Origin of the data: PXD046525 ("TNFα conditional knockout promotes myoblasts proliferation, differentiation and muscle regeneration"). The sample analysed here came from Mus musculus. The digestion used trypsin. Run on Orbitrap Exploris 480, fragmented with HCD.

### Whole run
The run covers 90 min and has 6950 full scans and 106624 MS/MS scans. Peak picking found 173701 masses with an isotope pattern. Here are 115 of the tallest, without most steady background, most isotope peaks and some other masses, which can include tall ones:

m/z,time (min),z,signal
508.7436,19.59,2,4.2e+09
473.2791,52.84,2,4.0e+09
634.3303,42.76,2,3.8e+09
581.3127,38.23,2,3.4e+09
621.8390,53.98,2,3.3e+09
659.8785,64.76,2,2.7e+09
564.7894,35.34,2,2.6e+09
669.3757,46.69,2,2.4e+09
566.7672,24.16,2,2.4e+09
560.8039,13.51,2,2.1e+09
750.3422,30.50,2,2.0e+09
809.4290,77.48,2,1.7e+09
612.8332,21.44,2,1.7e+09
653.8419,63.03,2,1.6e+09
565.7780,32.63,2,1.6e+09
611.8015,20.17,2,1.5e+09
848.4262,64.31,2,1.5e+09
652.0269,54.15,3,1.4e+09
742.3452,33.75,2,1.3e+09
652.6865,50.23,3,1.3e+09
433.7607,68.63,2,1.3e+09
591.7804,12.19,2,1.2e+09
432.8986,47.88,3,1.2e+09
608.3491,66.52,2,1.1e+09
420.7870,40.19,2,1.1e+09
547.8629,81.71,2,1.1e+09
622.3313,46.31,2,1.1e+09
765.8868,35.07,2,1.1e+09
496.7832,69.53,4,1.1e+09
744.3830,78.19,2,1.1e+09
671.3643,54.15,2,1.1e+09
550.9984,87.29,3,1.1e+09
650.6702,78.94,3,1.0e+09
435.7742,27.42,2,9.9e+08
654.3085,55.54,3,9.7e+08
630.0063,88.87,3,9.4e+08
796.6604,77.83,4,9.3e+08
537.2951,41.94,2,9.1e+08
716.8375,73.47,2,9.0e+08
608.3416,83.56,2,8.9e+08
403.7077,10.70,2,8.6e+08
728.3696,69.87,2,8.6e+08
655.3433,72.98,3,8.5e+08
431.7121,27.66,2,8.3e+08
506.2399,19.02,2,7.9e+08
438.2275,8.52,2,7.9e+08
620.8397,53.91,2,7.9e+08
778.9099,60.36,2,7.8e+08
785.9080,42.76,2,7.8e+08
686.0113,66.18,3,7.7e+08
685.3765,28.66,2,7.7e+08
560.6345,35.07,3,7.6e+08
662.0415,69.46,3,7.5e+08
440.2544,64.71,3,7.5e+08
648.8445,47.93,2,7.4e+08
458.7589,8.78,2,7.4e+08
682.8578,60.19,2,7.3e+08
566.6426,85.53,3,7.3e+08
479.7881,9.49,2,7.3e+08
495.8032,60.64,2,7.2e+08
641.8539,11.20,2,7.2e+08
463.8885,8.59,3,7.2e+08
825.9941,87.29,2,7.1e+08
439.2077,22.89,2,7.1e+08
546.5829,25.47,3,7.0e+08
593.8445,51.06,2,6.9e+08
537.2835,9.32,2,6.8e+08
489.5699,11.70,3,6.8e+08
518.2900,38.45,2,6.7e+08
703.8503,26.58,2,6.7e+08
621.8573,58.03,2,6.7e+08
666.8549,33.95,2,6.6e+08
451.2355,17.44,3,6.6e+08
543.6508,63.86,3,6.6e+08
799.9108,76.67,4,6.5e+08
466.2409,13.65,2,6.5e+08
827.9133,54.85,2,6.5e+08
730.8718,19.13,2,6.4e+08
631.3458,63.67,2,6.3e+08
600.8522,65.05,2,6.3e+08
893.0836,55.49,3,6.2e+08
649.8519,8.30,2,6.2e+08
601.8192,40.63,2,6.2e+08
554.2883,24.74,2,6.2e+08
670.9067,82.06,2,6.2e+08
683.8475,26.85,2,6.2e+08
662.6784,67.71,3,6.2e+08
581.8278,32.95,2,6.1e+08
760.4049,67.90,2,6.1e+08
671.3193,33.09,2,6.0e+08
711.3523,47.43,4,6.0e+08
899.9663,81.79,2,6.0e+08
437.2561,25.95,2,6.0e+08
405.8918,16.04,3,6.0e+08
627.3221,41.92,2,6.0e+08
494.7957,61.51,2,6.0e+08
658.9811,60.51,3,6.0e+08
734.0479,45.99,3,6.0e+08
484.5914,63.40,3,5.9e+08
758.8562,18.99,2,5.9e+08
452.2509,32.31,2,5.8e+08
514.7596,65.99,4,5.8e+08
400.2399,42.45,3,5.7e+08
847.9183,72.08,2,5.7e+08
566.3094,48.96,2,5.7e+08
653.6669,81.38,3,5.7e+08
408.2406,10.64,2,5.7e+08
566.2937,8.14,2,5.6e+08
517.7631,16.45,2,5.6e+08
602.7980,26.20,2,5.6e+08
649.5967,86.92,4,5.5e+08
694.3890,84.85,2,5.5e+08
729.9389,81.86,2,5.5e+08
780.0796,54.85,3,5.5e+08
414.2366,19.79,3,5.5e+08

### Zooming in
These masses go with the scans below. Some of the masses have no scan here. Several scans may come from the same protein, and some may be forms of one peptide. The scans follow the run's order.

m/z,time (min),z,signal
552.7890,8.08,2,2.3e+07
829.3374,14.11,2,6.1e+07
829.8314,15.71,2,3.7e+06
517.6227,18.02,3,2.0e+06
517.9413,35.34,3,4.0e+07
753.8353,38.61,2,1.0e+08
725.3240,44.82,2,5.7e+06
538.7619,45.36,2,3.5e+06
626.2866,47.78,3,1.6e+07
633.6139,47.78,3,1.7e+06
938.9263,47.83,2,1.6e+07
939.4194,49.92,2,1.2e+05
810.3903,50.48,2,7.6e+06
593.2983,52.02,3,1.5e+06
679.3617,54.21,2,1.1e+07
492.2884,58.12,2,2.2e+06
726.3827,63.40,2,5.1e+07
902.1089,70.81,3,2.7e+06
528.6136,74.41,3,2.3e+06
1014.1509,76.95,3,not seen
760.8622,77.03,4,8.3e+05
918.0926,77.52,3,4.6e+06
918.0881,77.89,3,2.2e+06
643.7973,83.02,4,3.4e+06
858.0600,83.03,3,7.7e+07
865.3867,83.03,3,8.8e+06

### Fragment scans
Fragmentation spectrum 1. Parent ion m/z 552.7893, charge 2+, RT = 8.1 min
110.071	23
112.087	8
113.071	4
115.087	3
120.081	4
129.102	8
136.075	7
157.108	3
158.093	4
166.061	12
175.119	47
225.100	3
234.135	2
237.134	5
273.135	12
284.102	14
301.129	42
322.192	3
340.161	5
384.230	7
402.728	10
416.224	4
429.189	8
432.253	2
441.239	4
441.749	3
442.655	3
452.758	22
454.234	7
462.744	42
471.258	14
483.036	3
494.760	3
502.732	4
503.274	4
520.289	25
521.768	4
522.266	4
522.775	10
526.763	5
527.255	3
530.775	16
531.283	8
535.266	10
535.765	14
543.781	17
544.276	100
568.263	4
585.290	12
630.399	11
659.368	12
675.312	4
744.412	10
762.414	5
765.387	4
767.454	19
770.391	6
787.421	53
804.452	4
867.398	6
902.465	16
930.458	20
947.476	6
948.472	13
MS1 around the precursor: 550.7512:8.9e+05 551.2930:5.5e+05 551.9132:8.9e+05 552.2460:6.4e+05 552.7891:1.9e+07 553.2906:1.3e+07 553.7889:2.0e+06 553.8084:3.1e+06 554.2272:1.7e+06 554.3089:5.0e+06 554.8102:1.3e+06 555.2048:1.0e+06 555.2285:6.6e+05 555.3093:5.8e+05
Peak labels:
ion	m/z
p-NH3++	544.276
y6-NH3+	787.421
y1+	175.119
y7-NH3++	462.744
b2+	301.129
y4+	520.289
imm(H)	110.071
b7+	930.458
p-H2O++	543.781
a7+	902.465
y7++	471.258
a2+	273.135
b4+	585.290
y5-NH3+	659.368
y6++	402.728
b3+	429.189
imm(R-NH3)	112.087
imm(Y)	136.075
b4-NH3+	568.263
y1-NH3+	158.093
y6+	804.452
imm(F)	120.081
b6-H2O+	765.387
y1-H2O+	157.108
y2+	322.192
Call: YHQRPTFR
Est. probability: 99%
Other contenders: none
Protein: Filamin-B (Flnb, Q80X90)

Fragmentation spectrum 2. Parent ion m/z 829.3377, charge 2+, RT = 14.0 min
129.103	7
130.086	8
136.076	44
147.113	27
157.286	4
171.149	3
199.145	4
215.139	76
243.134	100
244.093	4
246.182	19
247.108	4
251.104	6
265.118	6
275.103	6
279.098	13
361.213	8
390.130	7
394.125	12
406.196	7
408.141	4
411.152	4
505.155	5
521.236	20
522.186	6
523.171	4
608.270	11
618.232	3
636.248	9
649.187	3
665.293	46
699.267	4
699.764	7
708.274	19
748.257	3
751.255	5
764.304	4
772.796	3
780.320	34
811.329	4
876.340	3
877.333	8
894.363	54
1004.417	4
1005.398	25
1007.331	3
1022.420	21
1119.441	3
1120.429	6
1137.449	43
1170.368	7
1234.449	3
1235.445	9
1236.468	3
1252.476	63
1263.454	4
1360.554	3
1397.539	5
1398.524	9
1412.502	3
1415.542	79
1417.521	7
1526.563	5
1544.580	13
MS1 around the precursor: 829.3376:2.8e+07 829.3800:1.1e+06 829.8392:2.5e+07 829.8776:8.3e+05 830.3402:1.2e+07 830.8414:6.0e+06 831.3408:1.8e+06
Peak labels:
ion	m/z
b2+	243.134
y12+	1415.542
a2+	215.139
y11+	1252.476
y8+	894.363
y6+	665.293
imm(Y)	136.076
b10+	1137.449
y7+	780.320
y1+	147.113
y9-NH3+	1005.398
y9+	1022.420
y4+	521.236
y2+	246.182
y12++	708.274
y13+	1544.580
int YD	279.098
int YDD	394.125
y5+	608.270
y12-NH3+	1398.524
b5+	636.248
y11-NH3+	1235.445
y3+	361.213
y1-NH3+	130.086
y8-NH3+	877.333
int EYD-H2O	390.130
y1-H2O+	129.103
b3+	406.196
y12-NH3++	699.764
int YD-CO	251.104
y10-NH3+	1120.429
int YDDQ	522.186
y13-H2O+	1526.563
y12-H2O+	1397.539
b6+	764.304
int DQ	244.093
y9-H2O+	1004.417
y12-H2O++	699.267
int EYD	408.141
int EYDD	523.171
y11-H2O+	1234.449
y13++	772.796
b12+	1412.502
b5-H2O+	618.232
Call: IEYDDQNDGSC(cam)DVK
Est. probability: 99%
Other contenders: none
Protein: Filamin-B (Flnb, Q80X90)

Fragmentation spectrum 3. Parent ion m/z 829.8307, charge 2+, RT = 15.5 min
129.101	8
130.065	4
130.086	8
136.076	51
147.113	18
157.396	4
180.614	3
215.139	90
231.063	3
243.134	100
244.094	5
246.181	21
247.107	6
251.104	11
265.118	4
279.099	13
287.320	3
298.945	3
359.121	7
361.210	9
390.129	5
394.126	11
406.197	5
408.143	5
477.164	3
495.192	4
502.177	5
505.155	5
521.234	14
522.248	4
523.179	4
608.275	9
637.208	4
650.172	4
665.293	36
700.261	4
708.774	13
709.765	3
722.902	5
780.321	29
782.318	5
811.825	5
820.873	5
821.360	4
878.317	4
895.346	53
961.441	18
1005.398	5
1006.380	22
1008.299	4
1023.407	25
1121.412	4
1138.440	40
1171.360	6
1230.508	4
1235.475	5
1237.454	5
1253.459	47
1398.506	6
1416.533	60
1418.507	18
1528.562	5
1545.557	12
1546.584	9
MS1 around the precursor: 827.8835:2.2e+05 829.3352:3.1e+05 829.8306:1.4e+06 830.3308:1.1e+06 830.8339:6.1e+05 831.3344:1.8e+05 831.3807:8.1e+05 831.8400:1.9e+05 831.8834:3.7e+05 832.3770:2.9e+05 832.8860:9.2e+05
Relative to scan 2, this peptide measures about 0.99 Da heavier. The peaks in common include scan 2's b2+, b3+, y1+, y2+, y3+, y5+, y6+ and y7+. Moved by the same mass: that scan's y8+ to 895.346, y9+ to 1023.407, y11+ to 1253.459, y12+ to 1416.533, y13+ to 1545.557.
Peak labels:
ion	m/z
b2+	243.134
a2+	215.139
y12+	1416.533
y8+	895.346
imm(Y)	136.076
y11+	1253.459
y10+	1138.440
y6+	665.293
y7+	780.321
y9+	1023.407
y9-NH3+	1006.380
y2+	246.181
y1+	147.113
int YD	279.099
y13+	1545.557
int YDD	394.126
int YD-CO	251.104
y5+	608.275
y3+	361.210
y1-H2O+	129.101
y1-NH3+	130.086
int DDQ	359.121
y12-H2O+	1398.506
b3+	406.197
y9-H2O+	1005.398
int EYD	408.143
int DQ	244.094
int EYD-H2O	390.129
y8-NH3+	878.317
int DD	231.063
Call: IEYDDQN(deam)DGSC(cam)DVK
Est. probability: 99%
Other contenders: none
Protein: Filamin-B (Flnb, Q80X90)

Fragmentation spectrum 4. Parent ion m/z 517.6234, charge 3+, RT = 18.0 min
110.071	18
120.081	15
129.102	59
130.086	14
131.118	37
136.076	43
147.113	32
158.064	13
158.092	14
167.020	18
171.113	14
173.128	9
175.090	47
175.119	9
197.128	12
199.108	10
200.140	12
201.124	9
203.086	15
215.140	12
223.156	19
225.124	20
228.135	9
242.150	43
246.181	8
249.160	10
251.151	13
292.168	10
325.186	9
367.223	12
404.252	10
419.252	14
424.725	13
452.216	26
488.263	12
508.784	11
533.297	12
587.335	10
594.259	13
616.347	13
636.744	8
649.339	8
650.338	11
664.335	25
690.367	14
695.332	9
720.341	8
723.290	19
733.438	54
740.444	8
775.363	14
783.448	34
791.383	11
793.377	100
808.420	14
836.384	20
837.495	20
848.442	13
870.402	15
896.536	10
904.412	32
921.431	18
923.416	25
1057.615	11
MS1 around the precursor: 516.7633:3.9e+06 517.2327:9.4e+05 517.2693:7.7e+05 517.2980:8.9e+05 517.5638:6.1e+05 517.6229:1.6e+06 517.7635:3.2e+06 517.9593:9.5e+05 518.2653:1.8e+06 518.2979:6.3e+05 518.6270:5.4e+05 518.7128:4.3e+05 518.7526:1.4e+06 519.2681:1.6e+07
Peak labels:
ion	m/z
y1-H2O+	129.102
y7+	733.438
a2+	175.090
imm(Y)	136.076
y1+	147.113
imm(H)	110.071
b2+	203.086
y1-NH3+	130.086
b6+	690.367
y7++	367.223
int PGPHV	488.263
y10+	1057.615
int PGPHVV	587.335
y3++	173.128
int PVQ	325.186
y2+	246.181
Call: CVYKPVQPGPHVVK
Est. probability: 99%
Other contenders: none
Protein: Filamin-B (Flnb, Q80X90)

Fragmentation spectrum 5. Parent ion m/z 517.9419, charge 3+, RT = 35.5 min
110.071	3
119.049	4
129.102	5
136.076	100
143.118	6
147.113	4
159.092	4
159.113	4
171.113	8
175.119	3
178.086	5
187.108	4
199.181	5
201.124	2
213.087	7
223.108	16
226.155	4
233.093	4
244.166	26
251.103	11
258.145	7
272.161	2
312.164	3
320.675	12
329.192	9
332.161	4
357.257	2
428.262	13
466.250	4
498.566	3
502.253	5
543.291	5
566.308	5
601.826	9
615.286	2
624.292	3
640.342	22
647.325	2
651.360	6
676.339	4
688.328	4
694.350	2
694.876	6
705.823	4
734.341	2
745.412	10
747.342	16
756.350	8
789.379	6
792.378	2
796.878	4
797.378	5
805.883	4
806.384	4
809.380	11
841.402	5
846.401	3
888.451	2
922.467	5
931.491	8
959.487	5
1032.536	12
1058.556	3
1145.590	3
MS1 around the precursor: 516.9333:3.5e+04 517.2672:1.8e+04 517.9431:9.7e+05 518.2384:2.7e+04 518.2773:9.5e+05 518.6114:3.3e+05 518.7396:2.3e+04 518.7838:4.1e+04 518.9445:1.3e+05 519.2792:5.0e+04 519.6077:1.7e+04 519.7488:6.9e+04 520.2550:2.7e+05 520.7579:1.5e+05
Peak labels:
ion	m/z
imm(Y)	136.076
y2+	244.166
a2+	223.108
y9+	1032.536
b2+	251.103
y7+	745.412
y11++	601.826
y8+	931.491
int VA	171.113
int SVA	258.145
int VA-CO	143.118
y12++	651.360
y13++	694.876
y10++	566.308
y1-H2O+	129.102
b3-H2O+	332.161
int SV-CO	159.113
y8++	466.250
imm(W)	159.092
y1+	147.113
int SV	187.108
y2-H2O+	226.155
b2-H2O+	233.093
imm(H)	110.071
b13-H2O++	694.350
int VT	201.124
int AVT	272.161
Call: YSVAVTWGGHHIPK
Est. probability: 99%
Other contenders: none
Protein: Filamin-B (Flnb, Q80X90)
Probable second peptide in the scan: KTHIQDNHDGTYTVAYVPDVPGR (5+, m/z 517.46): y1+ 175.119, y3+ 329.192, y4+ 428.262, y5+ 543.291, y6+ 640.342

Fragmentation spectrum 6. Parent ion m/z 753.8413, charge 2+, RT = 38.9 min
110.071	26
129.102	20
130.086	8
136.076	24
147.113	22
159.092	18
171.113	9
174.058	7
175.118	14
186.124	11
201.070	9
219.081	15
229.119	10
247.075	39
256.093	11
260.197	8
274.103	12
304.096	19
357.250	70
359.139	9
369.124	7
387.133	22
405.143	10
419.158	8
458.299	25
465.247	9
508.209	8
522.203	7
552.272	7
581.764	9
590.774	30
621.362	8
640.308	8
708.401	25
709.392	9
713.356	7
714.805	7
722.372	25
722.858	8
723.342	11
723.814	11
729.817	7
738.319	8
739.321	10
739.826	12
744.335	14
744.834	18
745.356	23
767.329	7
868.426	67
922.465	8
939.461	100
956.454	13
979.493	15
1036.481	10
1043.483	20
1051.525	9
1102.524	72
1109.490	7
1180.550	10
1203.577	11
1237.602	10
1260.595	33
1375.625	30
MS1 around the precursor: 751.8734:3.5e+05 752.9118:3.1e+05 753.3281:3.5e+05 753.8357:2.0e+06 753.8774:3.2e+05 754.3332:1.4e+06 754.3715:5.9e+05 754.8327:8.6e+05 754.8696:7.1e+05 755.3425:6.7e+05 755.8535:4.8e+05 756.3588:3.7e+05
Peak labels:
ion	m/z
y8+	939.461
y9+	1102.524
y3+	357.250
y7+	868.426
b2+	247.075
y11+	1260.595
y12+	1375.625
y4+	458.299
imm(Y)	136.076
b4-H2O+	387.133
y1+	147.113
y1-H2O+	129.102
b3+	304.096
p-H2O++	744.834
a2+	219.081
int DGT	274.103
y10+	1203.577
int DGT-H2O	256.093
b4+	405.143
y2+	260.197
y1-NH3+	130.086
y5+	621.362
Call: MDGTYAC(cam)SYTPLK
Est. probability: 90%
Other contenders: none
Protein: Filamin-B (Flnb, Q80X90)

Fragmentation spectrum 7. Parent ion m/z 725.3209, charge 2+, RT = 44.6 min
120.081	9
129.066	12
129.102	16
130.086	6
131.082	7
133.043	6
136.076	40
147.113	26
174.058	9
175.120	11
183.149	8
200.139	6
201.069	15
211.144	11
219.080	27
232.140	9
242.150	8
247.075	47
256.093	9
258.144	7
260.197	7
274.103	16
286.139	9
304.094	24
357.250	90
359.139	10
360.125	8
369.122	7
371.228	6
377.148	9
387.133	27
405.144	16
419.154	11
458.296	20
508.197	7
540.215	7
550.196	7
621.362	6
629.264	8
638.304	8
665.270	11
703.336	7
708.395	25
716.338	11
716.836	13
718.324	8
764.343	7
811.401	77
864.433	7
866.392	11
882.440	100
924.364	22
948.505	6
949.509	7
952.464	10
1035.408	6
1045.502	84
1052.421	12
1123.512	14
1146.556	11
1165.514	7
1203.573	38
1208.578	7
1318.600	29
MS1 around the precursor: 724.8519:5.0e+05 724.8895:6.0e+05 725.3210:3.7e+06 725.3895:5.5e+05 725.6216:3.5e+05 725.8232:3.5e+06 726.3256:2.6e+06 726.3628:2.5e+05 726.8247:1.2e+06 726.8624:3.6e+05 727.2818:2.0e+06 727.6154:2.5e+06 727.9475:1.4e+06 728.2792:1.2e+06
Relative to scan 6, this peptide measures about 57.04 Da lighter. Recurring here: that scan's b2+, b3+, b4+, y1+, y2+, y3+, y4+ and y5+. Shifted by that mass: that scan's y7+ to 811.401, y8+ to 882.440, y9+ to 1045.502, y10+ to 1146.556, y11+ to 1203.573.
Peak labels:
ion	m/z
y8+	882.440
y3+	357.250
y9+	1045.502
y7+	811.401
b2+	247.075
imm(Y)	136.076
y11+	1203.573
y12+	1318.600
b4-H2O+	387.133
a2+	219.080
y1+	147.113
y6+	708.395
b3+	304.094
y4+	458.296
b4+	405.144
int DGT	274.103
y1-H2O+	129.102
y10+	1146.556
int PL	211.144
a4+	377.148
int DGT-H2O	256.093
int PL-CO	183.149
y8-H2O+	864.433
b5-H2O+	550.196
y2+	260.197
y5+	621.362
y1-NH3+	130.086
Call: MDGTYACSYTPLK
Est. probability: 99%
Other contenders: none
Protein: Filamin-B (Flnb, Q80X90)

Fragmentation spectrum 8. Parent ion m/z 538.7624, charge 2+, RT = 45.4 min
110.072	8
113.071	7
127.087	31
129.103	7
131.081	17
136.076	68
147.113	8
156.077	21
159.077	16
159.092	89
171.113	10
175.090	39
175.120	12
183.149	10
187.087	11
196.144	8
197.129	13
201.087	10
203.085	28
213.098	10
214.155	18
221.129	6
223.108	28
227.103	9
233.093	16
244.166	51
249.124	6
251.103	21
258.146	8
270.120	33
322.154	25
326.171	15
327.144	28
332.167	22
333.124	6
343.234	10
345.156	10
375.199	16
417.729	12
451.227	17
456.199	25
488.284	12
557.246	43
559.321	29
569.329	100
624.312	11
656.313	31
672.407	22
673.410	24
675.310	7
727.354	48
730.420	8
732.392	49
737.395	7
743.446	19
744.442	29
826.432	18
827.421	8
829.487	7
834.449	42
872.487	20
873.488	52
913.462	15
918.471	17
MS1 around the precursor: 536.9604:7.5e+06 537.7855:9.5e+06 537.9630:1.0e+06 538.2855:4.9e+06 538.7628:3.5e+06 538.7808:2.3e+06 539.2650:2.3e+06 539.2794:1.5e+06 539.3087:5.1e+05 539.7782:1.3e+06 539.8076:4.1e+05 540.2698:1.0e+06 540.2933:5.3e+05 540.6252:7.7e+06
Compared with scan 5, the neutral mass is about 475.29 Da lighter. The peaks in common include that scan's b2+. Moved by the same mass: that scan's y7+ to 270.120 (y3+ here), y8+ to 456.199 (y4+ here), y9+ to 557.246 (y5+ here).
Peak labels:
ion	m/z
imm(W)	159.092
imm(Y)	136.076
y7+	727.354
y5+	557.246
y3+	270.120
y6+	656.313
a2+	223.108
int TWG-H2O	327.144
y4+	456.199
y1+	156.077
b2+	251.103
b2-H2O+	233.093
y9+	913.462
int TWG	345.156
y2+	213.098
int SVA	258.146
imm(H)	110.072
Call: YSVAVTWGGH
Est. probability: 99%
Other contenders: none
Protein: Filamin-B (Flnb, Q80X90)

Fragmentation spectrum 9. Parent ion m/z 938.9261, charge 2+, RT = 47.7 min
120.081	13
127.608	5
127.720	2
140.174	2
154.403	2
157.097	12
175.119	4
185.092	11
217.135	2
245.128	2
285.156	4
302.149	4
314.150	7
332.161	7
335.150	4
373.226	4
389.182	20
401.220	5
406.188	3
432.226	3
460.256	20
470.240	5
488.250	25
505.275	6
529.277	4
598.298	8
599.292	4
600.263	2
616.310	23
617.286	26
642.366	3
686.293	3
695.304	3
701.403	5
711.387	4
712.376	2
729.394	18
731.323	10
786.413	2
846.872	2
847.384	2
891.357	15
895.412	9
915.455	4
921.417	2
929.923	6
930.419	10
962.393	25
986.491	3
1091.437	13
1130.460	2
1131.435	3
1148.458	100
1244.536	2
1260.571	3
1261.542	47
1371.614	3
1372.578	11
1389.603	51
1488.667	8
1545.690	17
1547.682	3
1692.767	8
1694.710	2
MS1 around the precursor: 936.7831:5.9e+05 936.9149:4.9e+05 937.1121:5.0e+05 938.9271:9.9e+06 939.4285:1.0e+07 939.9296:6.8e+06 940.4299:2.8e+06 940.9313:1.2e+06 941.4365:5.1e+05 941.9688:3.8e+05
Peak labels:
ion	m/z
y10+	1148.458
y12+	1389.603
y11+	1261.542
y5+	617.286
b5+	488.250
y8+	962.393
b6+	616.310
b4+	389.182
a5+	460.256
b7+	729.394
y14+	1545.690
y7+	891.357
y9+	1091.437
imm(F)	120.081
a2+	157.097
b2+	185.092
y12-NH3+	1372.578
p-NH3++	930.419
y6+	731.323
y16++	895.412
y15+	1692.767
y13+	1488.667
b6-H2O+	598.298
b3+	332.161
b3-H2O+	314.150
p-H2O++	929.923
a7+	701.403
b5-H2O+	470.240
int PFGV	401.220
b9+	915.455
y2+	335.150
b7-H2O+	711.387
y1+	175.119
int PFG	302.149
int PFGVQ	529.277
int GVQ	285.156
y3+	406.188
b10+	986.491
int PFGVQI	642.366
y10-NH3+	1131.435
b12+	1260.571
y12-H2O++	686.293
int FGVQ	432.226
y12++	695.304
b8+	786.413
int PF	245.128
int PF-CO	217.135
Call: SPFGVQIGEAC(cam)NPNAC(cam)R
Est. probability: 99%
Other contenders: none
Protein: Filamin-B (Flnb, Q80X90)

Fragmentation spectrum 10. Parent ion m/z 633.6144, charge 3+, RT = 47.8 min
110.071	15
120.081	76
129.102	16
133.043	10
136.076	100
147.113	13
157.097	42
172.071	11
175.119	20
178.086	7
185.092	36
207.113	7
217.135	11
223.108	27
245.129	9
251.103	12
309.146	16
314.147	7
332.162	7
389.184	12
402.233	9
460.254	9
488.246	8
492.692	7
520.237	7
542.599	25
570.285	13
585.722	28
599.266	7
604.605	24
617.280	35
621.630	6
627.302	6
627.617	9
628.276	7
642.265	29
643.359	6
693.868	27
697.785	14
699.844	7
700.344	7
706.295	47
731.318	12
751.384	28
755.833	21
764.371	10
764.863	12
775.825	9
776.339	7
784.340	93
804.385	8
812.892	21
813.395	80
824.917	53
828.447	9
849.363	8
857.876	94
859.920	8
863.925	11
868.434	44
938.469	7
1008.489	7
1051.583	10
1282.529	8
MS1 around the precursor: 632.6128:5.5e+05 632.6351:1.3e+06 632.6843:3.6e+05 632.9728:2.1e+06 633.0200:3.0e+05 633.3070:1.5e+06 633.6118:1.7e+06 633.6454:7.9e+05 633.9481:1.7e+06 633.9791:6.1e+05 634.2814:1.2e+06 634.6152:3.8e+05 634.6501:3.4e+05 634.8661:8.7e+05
Compared with scan 9, the neutral mass is about 21.98 Da heavier. Shared peaks include that scan's b2+, b3+, b4+, b5+, y1+, y5+ and y6+. Moved by the same mass, divided by the ion's charge: scan 9's b10+ to 1008.489, b12+ to 1282.529, y12++ to 706.295.
Peak labels:
ion	m/z
y15++	857.876
y14++	784.340
imm(F)	120.081
y12++	706.295
a2+	157.097
b2+	185.092
y5+	617.280
y11++	642.265
y10++	585.722
y16+++	604.605
y13++	755.833
y1+	175.119
y5++	309.146
y12-NH3++	697.785
b4+	389.184
y6+	731.318
int PF-CO	217.135
imm(C(cam))	133.043
y14-NH3++	775.825
p-H2O+++	627.617
int PF	245.129
a5+	460.254
y15-NH3++	849.363
b5+	488.246
b12+	1282.529
b3+	332.162
b3-H2O+	314.147
b10+	1008.489
y4+	520.237
Call: SPFGVQIGEAC(cam)NPNAC(cam)R with a sodium ion in place of a proton (+21.982 Da); the site is not settled
Est. probability: 90%
Other contenders: none
Protein: Filamin-B (Flnb, Q80X90)

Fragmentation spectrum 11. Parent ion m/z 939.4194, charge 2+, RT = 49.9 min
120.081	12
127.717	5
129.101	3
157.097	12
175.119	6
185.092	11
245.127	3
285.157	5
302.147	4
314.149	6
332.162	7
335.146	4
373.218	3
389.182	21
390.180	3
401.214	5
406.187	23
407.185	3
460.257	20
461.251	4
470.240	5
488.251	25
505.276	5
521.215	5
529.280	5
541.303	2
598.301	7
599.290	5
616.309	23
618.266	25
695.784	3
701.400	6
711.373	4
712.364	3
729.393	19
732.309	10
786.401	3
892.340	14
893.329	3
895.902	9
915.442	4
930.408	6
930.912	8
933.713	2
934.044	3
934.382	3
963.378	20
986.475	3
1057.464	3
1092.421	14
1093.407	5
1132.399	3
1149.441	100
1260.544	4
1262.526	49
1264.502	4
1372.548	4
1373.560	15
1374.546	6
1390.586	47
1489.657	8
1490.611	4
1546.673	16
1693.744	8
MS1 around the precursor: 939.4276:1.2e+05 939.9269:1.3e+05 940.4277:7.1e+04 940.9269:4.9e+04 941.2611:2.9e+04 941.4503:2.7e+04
Against scan 9, this peptide measures about 0.99 Da heavier. Recurring here: that scan's b3+, b4+, b5+, b6+, b7+, y1+, y2+ and y3+. Moved by the same mass: that scan's y5+ to 618.266, y6+ to 732.309, y7+ to 892.340, y8+ to 963.378, y9+ to 1092.421.
Peak labels:
ion	m/z
y10+	1149.441
y11+	1262.526
y12+	1390.586
y5+	618.266
b5+	488.251
y3+	406.187
b6+	616.309
b4+	389.182
y8+	963.378
a5+	460.257
b7+	729.393
y14+	1546.673
y12-NH3+	1373.560
y7+	892.340
y9+	1092.421
a2+	157.097
imm(F)	120.081
b2+	185.092
y6+	732.309
y16++	895.902
p-NH3++	930.912
y13+	1489.657
y15+	1693.744
b6-H2O+	598.301
b3+	332.162
p-H2O++	930.408
b3-H2O+	314.149
y1+	175.119
a7+	701.400
int PFGVQ	529.280
int GVQ	285.157
y4+	521.215
b5-H2O+	470.240
y2+	335.146
b7-NH3+	712.364
int PF	245.127
Call: SPFGVQIGEAC(cam)NPN(deam)AC(cam)R
Est. probability: 99%
Other contenders: none
Protein: Filamin-B (Flnb, Q80X90)

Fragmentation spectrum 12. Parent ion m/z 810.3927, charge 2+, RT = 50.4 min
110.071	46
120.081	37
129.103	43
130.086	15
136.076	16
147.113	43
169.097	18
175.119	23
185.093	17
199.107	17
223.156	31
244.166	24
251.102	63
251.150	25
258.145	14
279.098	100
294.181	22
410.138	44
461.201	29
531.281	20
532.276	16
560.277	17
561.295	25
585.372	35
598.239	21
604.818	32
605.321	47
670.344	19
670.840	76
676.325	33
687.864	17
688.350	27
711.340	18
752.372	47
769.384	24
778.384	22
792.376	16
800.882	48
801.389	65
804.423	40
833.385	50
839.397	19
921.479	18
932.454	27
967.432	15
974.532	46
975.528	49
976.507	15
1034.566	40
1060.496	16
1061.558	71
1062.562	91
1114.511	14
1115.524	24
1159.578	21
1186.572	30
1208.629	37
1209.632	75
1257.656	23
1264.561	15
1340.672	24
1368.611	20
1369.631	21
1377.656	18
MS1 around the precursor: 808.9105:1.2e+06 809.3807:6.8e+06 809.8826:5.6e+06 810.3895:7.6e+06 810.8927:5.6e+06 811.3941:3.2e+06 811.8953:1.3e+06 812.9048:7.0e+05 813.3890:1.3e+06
Peak labels:
ion	m/z
p-H2O++	801.389
y8+	833.385
y1+	147.113
y1-H2O+	129.103
imm(F)	120.081
b4+	461.201
y9+	932.454
b7-H2O+	769.384
y11+	1159.578
b5+	560.277
b2+	185.093
y10+	1060.496
a5+	532.276
y1-NH3+	130.086
y2-NH3+	258.145
Call: SPFEVQVGPEAGM(ox)QK
Est. probability: 90%
Other contenders: none
Protein: Filamin-B (Flnb, Q80X90)

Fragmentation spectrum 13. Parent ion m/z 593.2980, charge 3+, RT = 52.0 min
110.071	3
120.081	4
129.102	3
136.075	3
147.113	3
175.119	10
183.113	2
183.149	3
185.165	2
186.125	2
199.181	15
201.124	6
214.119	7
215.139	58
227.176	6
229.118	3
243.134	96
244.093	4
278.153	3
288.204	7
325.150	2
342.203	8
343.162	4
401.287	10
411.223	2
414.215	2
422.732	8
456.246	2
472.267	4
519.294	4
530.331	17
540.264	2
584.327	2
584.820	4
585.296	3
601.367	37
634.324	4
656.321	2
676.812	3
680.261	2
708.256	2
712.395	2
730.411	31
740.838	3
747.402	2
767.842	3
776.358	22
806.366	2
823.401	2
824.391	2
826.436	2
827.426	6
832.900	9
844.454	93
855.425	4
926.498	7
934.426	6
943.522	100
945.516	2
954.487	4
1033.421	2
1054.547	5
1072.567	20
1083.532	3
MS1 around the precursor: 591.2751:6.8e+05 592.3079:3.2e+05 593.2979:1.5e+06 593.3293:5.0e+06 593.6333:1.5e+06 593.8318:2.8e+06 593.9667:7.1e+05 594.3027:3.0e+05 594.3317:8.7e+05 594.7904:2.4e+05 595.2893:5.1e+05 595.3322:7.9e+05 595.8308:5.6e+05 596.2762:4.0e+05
Peak labels:
ion	m/z
y7+	844.454
y14++	776.358
a2+	199.181
y15++	832.900
y7++	422.732
int IDI	342.203
b2+	227.176
y7-NH3+	827.426
b9+	934.426
y5+	634.324
y4+	519.294
y14-NH3++	767.842
y1-H2O+	129.102
y13++	740.838
y1+	147.113
y2+	278.153
y12++	676.812
y6+	747.402
y15-NH3++	824.391
b8+	806.366
y7-NH3++	414.215
Call: ILAQDGEGQPIDIQMK + a sodium ion in place of a proton (+21.982 Da) (site open)
Est. probability: 90%
Other contenders: none
Protein: Filamin-B (Flnb, Q80X90)

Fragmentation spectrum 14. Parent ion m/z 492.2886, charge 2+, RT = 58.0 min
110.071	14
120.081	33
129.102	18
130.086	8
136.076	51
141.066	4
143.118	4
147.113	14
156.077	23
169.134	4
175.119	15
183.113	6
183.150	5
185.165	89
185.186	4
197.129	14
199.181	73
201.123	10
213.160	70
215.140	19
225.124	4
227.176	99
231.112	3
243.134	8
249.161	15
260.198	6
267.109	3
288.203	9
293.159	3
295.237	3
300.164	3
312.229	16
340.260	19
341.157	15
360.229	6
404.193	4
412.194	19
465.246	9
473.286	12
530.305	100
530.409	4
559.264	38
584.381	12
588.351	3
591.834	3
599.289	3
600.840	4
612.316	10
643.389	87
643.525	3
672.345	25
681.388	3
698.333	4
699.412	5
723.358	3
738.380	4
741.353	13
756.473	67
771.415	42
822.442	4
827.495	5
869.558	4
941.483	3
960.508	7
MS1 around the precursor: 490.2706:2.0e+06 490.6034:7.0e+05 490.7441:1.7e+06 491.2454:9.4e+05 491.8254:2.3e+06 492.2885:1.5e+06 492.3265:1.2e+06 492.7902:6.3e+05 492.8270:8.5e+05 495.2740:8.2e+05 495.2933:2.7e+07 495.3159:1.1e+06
Peak labels:
ion	m/z
a2+	185.165
b2+	213.160
y7+	771.415
y5+	559.264
imm(F)	120.081
y6+	672.345
y1+	156.077
y4+	412.194
b3+	312.229
y3+	341.157
imm(H)	110.071
int VLF	360.229
int FAGQ	404.193
y2-NH3+	267.109
Call: VIVLFAGQH
Est. probability: 99%
Other contenders: none
Protein: Filamin-B (Flnb, Q80X90)

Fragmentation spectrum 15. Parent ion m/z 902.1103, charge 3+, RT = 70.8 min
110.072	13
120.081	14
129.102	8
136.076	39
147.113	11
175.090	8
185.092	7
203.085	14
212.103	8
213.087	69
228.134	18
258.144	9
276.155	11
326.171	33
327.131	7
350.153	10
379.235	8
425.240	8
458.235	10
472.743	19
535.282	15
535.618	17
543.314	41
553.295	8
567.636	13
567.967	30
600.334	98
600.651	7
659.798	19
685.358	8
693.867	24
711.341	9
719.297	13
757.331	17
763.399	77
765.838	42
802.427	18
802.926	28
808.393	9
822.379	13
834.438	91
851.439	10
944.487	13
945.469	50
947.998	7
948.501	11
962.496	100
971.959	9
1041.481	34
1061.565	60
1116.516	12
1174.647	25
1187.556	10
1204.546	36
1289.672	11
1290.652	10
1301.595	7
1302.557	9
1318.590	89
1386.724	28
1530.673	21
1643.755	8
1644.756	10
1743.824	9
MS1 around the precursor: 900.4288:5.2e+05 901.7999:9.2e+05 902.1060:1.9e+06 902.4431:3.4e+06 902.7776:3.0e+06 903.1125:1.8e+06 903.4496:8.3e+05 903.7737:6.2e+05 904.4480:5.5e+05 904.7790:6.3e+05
Peak labels:
ion	m/z
y9+	962.496
y6+	600.334
y8+	834.438
b12+	1318.590
y7+	763.399
int PD	213.087
y10+	1061.565
y9-NH3+	945.469
b14++	765.838
y5+	543.314
imm(Y)	136.076
b11+	1204.546
b10+	1041.481
int PDL	326.171
y13+	1386.724
y11+	1174.647
y13++	693.867
b14+	1530.673
b12++	659.798
y9-H2O++	472.743
int VQ	228.134
b14-NH3++	757.331
imm(F)	120.081
b2+	203.085
b15++	822.379
y9-H2O+	944.487
imm(H)	110.072
y2+	276.155
y12+	1289.672
y1+	147.113
b3+	350.153
b15+ M+1	1644.756
y2-H2O+	258.144
int PDLVQ	553.295
int NP	212.103
int PDLV	425.240
y1-H2O+	129.102
a2+	175.090
b15+	1643.755
y13-NH3++	685.358
int PD-CO	185.092
int NPD	327.131
Call: MAFIHPATGDYNPDLVQAYGPGLEK
Est. probability: 99%
Other contenders: none
Protein: Filamin-B (Flnb, Q80X90)

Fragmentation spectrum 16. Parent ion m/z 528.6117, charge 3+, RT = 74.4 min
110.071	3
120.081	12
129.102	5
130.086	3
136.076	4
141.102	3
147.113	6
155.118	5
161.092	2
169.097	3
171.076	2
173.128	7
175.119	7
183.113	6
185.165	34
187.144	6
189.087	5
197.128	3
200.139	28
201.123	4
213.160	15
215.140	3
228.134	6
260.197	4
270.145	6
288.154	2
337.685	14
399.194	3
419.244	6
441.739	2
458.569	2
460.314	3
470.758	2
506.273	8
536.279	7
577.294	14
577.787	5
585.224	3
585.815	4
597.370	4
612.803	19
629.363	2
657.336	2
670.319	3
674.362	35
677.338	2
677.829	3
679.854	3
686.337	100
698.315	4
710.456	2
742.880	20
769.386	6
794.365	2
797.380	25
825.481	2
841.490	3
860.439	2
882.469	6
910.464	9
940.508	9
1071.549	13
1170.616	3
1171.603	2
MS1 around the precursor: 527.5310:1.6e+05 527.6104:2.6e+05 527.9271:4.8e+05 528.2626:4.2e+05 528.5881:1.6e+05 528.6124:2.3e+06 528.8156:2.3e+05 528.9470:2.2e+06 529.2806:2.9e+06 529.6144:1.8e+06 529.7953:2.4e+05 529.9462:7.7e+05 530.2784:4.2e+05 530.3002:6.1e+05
Peak labels:
ion	m/z
y12++	686.337
y6+	674.362
a2+	185.165
b7+	797.380
y13++	742.880
y11++	612.803
b2+	213.160
y6++	337.685
imm(F)	120.081
b8+	910.464
y4+	506.273
y1+	175.119
a7+	769.386
y3+	419.244
a8+	882.469
int PA-CO	141.102
y12-NH3++	677.829
int PA	169.097
y12-H2O++	677.338
y6-NH3+	657.336
Call: VLFASQEIPASPFR with a sodium ion in place of a proton (+21.982 Da) (unlocalised)
Est. probability: 90%
Other contenders: none
Protein: Filamin-B (Flnb, Q80X90)

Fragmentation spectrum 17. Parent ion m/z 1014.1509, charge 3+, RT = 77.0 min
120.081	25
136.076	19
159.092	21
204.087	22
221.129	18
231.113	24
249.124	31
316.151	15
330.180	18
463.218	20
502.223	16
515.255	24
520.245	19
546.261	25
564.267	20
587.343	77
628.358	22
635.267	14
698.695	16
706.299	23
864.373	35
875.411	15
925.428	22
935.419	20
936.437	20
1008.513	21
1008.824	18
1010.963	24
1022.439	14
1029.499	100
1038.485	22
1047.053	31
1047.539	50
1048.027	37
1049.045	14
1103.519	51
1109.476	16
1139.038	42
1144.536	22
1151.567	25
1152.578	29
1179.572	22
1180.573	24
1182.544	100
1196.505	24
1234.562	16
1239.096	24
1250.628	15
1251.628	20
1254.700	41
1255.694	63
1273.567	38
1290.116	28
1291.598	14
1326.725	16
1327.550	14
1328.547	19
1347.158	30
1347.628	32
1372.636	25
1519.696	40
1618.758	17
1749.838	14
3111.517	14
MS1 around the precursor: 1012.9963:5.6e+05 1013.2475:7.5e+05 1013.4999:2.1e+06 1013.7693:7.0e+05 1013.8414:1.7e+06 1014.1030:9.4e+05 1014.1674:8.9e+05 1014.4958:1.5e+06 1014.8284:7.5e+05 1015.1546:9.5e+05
Peak labels:
ion	m/z
y22++	1182.544
y9+	1029.499
y20++	1103.519
y21++	1139.038
y13+	1519.696
y11+	1273.567
b2+	249.124
b5-H2O+	546.261
y12+	1372.636
imm(F)	120.081
y23++	1239.096
y9++	515.255
b2-H2O+	231.113
y18++	1010.963
y10+	1144.536
b5+	564.267
b4+	463.218
a2+	221.129
b3-H2O+	330.180
y14+	1618.758
y15++	875.411
int TVD	316.151
y15+	1749.838
b13+	1291.598
Call: FTVDTISAGQGDVMVFVEDPEGNKEEAR
Est. probability: 99%
Other contenders: none
Protein: Filamin-B (Flnb, Q80X90)

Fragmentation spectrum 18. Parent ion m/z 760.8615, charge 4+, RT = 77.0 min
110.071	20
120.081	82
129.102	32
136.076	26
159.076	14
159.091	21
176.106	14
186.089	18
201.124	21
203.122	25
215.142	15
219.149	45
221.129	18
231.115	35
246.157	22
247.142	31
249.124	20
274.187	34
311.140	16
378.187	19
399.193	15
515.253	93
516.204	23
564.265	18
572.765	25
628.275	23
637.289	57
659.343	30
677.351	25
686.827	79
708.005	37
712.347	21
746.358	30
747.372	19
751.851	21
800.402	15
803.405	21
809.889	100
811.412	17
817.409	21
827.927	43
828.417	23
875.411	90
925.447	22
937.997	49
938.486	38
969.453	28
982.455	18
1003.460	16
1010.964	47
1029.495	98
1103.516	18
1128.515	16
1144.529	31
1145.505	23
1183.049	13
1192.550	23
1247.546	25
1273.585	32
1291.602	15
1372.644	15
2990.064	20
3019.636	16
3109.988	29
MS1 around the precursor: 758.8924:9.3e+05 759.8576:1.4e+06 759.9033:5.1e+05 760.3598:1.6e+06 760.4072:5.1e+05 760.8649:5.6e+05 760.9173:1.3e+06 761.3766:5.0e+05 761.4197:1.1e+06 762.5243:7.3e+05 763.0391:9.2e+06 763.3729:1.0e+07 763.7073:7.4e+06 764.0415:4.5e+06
The same neutral mass as scan 17, in a different charge state and at about the same time. The peaks in common include that scan's y9+, y9++, y10+, y11+, y12+, y15++, y18++ and y20++.
Peak labels:
ion	m/z
y14++	809.889
y9+	1029.495
y9++	515.253
y15++	875.411
imm(F)	120.081
y12++	686.827
y11++	637.289
y18++	1010.964
int VF-CO	219.149
b2-H2O+	231.115
y11+	1273.585
y10+	1144.529
int VF	247.142
b6-H2O+	659.343
b6+	677.351
y10++	572.765
y11-H2O++	628.275
b12+	1192.550
y2+	246.157
y13-NH3++	751.851
y7+	803.405
b8-H2O+	817.409
int TV	201.124
b2+	249.124
int MVF	378.187
b5+	564.265
int GQ	186.089
y17++	982.455
y20++	1103.516
a2+	221.129
b10-NH3+	1003.460
y12+	1372.644
b13+	1291.602
int SA	159.076
Call: FTVDTISAGQGDVMVFVEDPEGNKEEAR
Est. probability: 99%
Other contenders: none
Protein: Filamin-B (Flnb, Q80X90)

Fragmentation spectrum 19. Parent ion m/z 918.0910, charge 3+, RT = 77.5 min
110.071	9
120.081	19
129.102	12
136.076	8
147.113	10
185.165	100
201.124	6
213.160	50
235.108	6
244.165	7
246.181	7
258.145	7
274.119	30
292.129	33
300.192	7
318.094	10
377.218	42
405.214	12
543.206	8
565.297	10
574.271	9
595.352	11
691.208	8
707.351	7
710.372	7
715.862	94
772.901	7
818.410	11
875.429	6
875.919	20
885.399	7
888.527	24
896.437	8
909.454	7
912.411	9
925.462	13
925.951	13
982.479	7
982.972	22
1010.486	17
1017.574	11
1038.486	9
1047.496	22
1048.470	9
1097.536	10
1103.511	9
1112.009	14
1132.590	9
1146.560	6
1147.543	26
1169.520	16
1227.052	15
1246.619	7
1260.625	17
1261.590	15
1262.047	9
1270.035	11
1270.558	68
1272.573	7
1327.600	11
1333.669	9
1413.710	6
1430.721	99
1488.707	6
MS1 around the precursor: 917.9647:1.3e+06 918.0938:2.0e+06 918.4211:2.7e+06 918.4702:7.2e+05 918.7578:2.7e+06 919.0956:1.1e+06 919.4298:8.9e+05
Peak labels:
ion	m/z
a2+	185.165
y22++	1270.558
b2+	213.160
y10+	1147.543
y17++	982.972
y18++	1047.496
y15++	875.919
imm(F)	120.081
y9+	1010.486
y11+	1260.625
y20++	1169.520
y21++	1227.052
y19++	1112.009
y16++	925.462
y1-H2O+	129.102
y14++	818.410
y5+	595.352
int SDD	318.094
y1+	147.113
y19-NH3++	1103.511
y10++	574.271
y22-NH3++	1262.047
p-NH3+++	912.411
imm(H)	110.071
y18-H2O++	1038.486
y8+	896.437
y6+	710.372
y2+	246.181
b3+	300.192
int LS	201.124
y13+	1488.707
Call: VLSDDEEDVDFDIIHNAN(deam)DTFTVK
Est. probability: 90%
Other contenders: none
Protein: Filamin-B (Flnb, Q80X90)

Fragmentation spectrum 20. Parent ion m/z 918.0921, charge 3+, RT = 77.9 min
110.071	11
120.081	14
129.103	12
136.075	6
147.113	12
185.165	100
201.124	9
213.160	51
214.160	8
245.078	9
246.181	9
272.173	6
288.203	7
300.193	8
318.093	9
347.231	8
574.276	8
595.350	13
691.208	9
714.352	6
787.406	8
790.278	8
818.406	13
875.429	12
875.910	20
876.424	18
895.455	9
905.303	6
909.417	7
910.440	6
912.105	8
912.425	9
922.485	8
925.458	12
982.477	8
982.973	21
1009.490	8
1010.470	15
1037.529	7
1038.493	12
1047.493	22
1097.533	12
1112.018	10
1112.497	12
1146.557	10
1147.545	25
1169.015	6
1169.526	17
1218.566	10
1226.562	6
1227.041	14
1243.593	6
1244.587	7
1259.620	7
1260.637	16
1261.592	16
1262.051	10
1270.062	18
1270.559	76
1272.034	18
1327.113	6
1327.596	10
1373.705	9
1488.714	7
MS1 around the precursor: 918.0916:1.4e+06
The same precursor as scan 19 and at about the same time. A modification may sit on another residue here, which would move the fragments between the two sites. Recurring here: that scan's y15++, y16++, y17++, y18++, y19++, y20++, y21++ and y22++.
Peak labels:
ion	m/z
a2+	185.165
y22++	1270.559
b2+	213.160
y10+	1147.545
y18++	1047.493
y17++	982.973
y15++	875.910
y20++	1169.526
y11+	1260.637
y9+	1010.470
y21++	1227.041
imm(F)	120.081
y5+	595.350
y14++	818.406
y18-H2O++	1038.493
y1-H2O+	129.103
y1+	147.113
y16++	925.458
imm(H)	110.071
y19++	1112.018
y22-NH3++	1262.051
int SDD	318.093
int DE	245.078
p-NH3+++	912.425
y2+	246.181
y12+	1373.705
y8+	895.455
int LS	201.124
y10++	574.276
b3+	300.193
y3+	347.231
y11-NH3+ M+1	1244.587
y13+	1488.714
y23++	1327.113
y11-NH3+	1243.593
Call: VLSDDEEDVDFDIIHN(deam)ANDTFTVK
Est. probability: 95%
Other contenders: none
Protein: Filamin-B (Flnb, Q80X90)

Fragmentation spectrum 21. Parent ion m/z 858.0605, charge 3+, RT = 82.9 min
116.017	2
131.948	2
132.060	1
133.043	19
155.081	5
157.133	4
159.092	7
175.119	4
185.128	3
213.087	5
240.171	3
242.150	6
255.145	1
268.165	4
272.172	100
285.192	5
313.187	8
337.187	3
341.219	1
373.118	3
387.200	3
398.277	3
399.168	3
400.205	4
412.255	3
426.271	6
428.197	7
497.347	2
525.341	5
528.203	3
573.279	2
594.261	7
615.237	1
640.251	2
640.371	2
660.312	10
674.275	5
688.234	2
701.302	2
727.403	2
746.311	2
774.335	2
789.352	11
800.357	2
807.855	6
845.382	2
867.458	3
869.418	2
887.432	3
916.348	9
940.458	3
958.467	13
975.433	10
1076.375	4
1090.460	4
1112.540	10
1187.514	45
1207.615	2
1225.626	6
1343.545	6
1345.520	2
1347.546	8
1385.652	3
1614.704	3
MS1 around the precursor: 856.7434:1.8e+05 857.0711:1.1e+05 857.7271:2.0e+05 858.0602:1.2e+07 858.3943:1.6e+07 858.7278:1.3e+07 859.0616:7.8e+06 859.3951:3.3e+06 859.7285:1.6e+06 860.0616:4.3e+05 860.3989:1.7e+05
Peak labels:
ion	m/z
y2+	272.172
y9+	1187.514
imm(C(cam))	133.043
b10+	958.467
y6+	789.352
b12+	1112.540
y5+	660.312
y7+	975.433
y10+	1347.546
b4+	313.187
int PGLC(cam)	428.197
y9++	594.261
imm(W)	159.092
b13+	1225.626
y13++	807.855
b3+	242.150
b5+	426.271
a4+	285.192
b6+	525.341
int PG	155.081
int PD	213.087
y10++	674.275
y8+	1090.460
a2+	157.133
y1+	175.119
int PGL	268.165
y13+	1614.704
a5+	398.277
b9+	887.432
b2+	185.128
b10-H2O+	940.458
int PDW	399.168
y3+	387.200
b14+	1385.652
int C(cam)PD	373.118
a6+	497.347
y4+	573.279
b7+	640.371
b9-H2O+	869.418
b13-H2O+	1207.615
b8+	727.403
y2-NH3+	255.145
int GALV	341.219
Call: ALGALVDSC(cam)APGLC(cam)PDWESWDPR
Est. probability: 99%
Other contenders: none
Protein: Filamin-B (Flnb, Q80X90)

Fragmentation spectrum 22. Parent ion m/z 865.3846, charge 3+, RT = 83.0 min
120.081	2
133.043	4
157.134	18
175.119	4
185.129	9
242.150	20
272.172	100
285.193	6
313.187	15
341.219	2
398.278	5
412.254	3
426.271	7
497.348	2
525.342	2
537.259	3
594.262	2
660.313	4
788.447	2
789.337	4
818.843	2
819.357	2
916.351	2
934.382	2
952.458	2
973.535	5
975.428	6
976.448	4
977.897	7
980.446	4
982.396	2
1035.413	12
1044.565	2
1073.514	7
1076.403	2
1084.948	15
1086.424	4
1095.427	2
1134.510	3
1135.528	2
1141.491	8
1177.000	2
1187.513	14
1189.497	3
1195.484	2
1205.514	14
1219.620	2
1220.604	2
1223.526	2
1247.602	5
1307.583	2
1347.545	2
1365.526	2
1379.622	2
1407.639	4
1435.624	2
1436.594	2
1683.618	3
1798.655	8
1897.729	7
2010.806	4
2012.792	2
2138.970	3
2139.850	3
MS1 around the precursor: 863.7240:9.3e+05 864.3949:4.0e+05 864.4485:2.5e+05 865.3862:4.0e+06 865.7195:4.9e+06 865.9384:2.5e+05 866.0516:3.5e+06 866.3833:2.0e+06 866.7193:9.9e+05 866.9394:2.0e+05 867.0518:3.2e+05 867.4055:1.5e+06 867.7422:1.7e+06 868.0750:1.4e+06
Peak labels: nothing assigned
Call: unidentified

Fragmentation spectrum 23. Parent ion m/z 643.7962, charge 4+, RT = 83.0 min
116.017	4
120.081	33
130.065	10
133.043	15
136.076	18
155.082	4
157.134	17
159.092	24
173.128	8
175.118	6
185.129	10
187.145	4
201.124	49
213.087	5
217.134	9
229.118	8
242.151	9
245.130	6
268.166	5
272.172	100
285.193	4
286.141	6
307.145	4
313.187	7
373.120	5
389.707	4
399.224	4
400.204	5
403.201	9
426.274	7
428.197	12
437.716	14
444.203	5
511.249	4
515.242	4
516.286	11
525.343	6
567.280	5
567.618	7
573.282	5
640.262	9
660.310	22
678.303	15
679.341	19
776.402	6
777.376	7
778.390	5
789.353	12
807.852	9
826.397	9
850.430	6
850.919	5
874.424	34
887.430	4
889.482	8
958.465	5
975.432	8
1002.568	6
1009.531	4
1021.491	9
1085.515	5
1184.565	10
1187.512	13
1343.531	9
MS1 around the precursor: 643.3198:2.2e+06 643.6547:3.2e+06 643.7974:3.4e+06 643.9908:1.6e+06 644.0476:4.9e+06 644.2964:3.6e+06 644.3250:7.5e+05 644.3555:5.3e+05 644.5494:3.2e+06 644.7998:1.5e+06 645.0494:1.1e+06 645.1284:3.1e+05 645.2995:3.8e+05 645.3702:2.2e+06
Same neutral mass as scan 21, in a different charge state and at about the same time. Shared peaks include that scan's y1+, y2+, y4+, y5+, y6+, y7+, y9+ and y13++.
Peak labels:
ion	m/z
y2+	272.172
imm(W)	159.092
y5+	660.310
a2+	157.134
imm(C(cam))	133.043
y9+	1187.512
y6+	789.353
int PGLC(cam)	428.197
b2+	185.129
y13++	807.852
b3+	242.151
y7+	975.432
b5+	426.274
b4+	313.187
y1+	175.118
b6+	525.343
int PGL	268.166
y4+	573.282
int C(cam)PD	373.120
b10+	958.465
a4+	285.193
b9+	887.430
int ALVD	399.224
Call: ALGALVDSC(cam)APGLC(cam)PDWESWDPR
Est. probability: 99%
Other contenders: none
Protein: Filamin-B (Flnb, Q80X90)
Probable second peptide in the scan: DIPFSAIYFPVYAHC(cam)K (3+, m/z 643.32): b2+ 229.118, y2+ 307.145, y3+ 444.203, y4+ 515.242, y5+ 678.303, y6+ 777.376, y7+ 874.424, y8+ 1021.491

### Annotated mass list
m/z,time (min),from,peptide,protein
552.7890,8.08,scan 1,YHQRPTFR,Flnb
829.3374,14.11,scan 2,IEYDDQNDGSC(cam)DVK,Flnb
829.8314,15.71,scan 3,IEYDDQN(deam)DGSC(cam)DVK,Flnb
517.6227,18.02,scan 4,CVYKPVQPGPHVVK,Flnb
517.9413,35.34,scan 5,YSVAVTWGGHHIPK,Flnb
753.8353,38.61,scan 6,MDGTYAC(cam)SYTPLK,Flnb
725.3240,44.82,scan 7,MDGTYACSYTPLK,Flnb
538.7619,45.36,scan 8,YSVAVTWGGH,Flnb
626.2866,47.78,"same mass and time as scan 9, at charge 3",SPFGVQIGEAC(cam)NPNAC(cam)R,Flnb
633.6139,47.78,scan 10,SPFGVQIGEAC(cam)NPNAC(cam)R with a sodium ion in place of a proton (+21.982 Da); the site is not settled,Flnb
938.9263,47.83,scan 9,SPFGVQIGEAC(cam)NPNAC(cam)R,Flnb
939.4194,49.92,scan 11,SPFGVQIGEAC(cam)NPN(deam)AC(cam)R,Flnb
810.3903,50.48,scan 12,SPFEVQVGPEAGM(ox)QK,Flnb
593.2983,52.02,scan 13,"ILAQDGEGQPIDIQMK, carrying a sodium ion in place of a proton (+21.982 Da) at an undetermined site",Flnb
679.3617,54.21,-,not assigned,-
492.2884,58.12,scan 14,VIVLFAGQH,Flnb
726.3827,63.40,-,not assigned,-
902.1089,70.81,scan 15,MAFIHPATGDYNPDLVQAYGPGLEK,Flnb
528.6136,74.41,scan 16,"VLFASQEIPASPFR and a sodium ion in place of a proton (+21.982 Da), position not fixed by the fragments",Flnb
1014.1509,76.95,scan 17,FTVDTISAGQGDVMVFVEDPEGNKEEAR,Flnb
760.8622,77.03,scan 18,FTVDTISAGQGDVMVFVEDPEGNKEEAR,Flnb
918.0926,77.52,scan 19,VLSDDEEDVDFDIIHNAN(deam)DTFTVK,Flnb
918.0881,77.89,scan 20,VLSDDEEDVDFDIIHN(deam)ANDTFTVK,Flnb
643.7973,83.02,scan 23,ALGALVDSC(cam)APGLC(cam)PDWESWDPR,Flnb
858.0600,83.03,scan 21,ALGALVDSC(cam)APGLC(cam)PDWESWDPR,Flnb
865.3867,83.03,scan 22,not assigned,-

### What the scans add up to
- Scans 1, 2, 3, 4, 5, 6, 7, 8, 9, 10, 11, 12, 13, 14, 15, 16, 17, 18, 19, 20, 21 and 23: 15 peptides of Filamin-B (Flnb, Q80X90). These scans cover residues 66-73, 170-192, 277-304, 329-337, 416-429, 440-456, 523-551, 594-607, 633-657, 682-697, 700-712, 787-810 and 823-836 of its 2602 residues.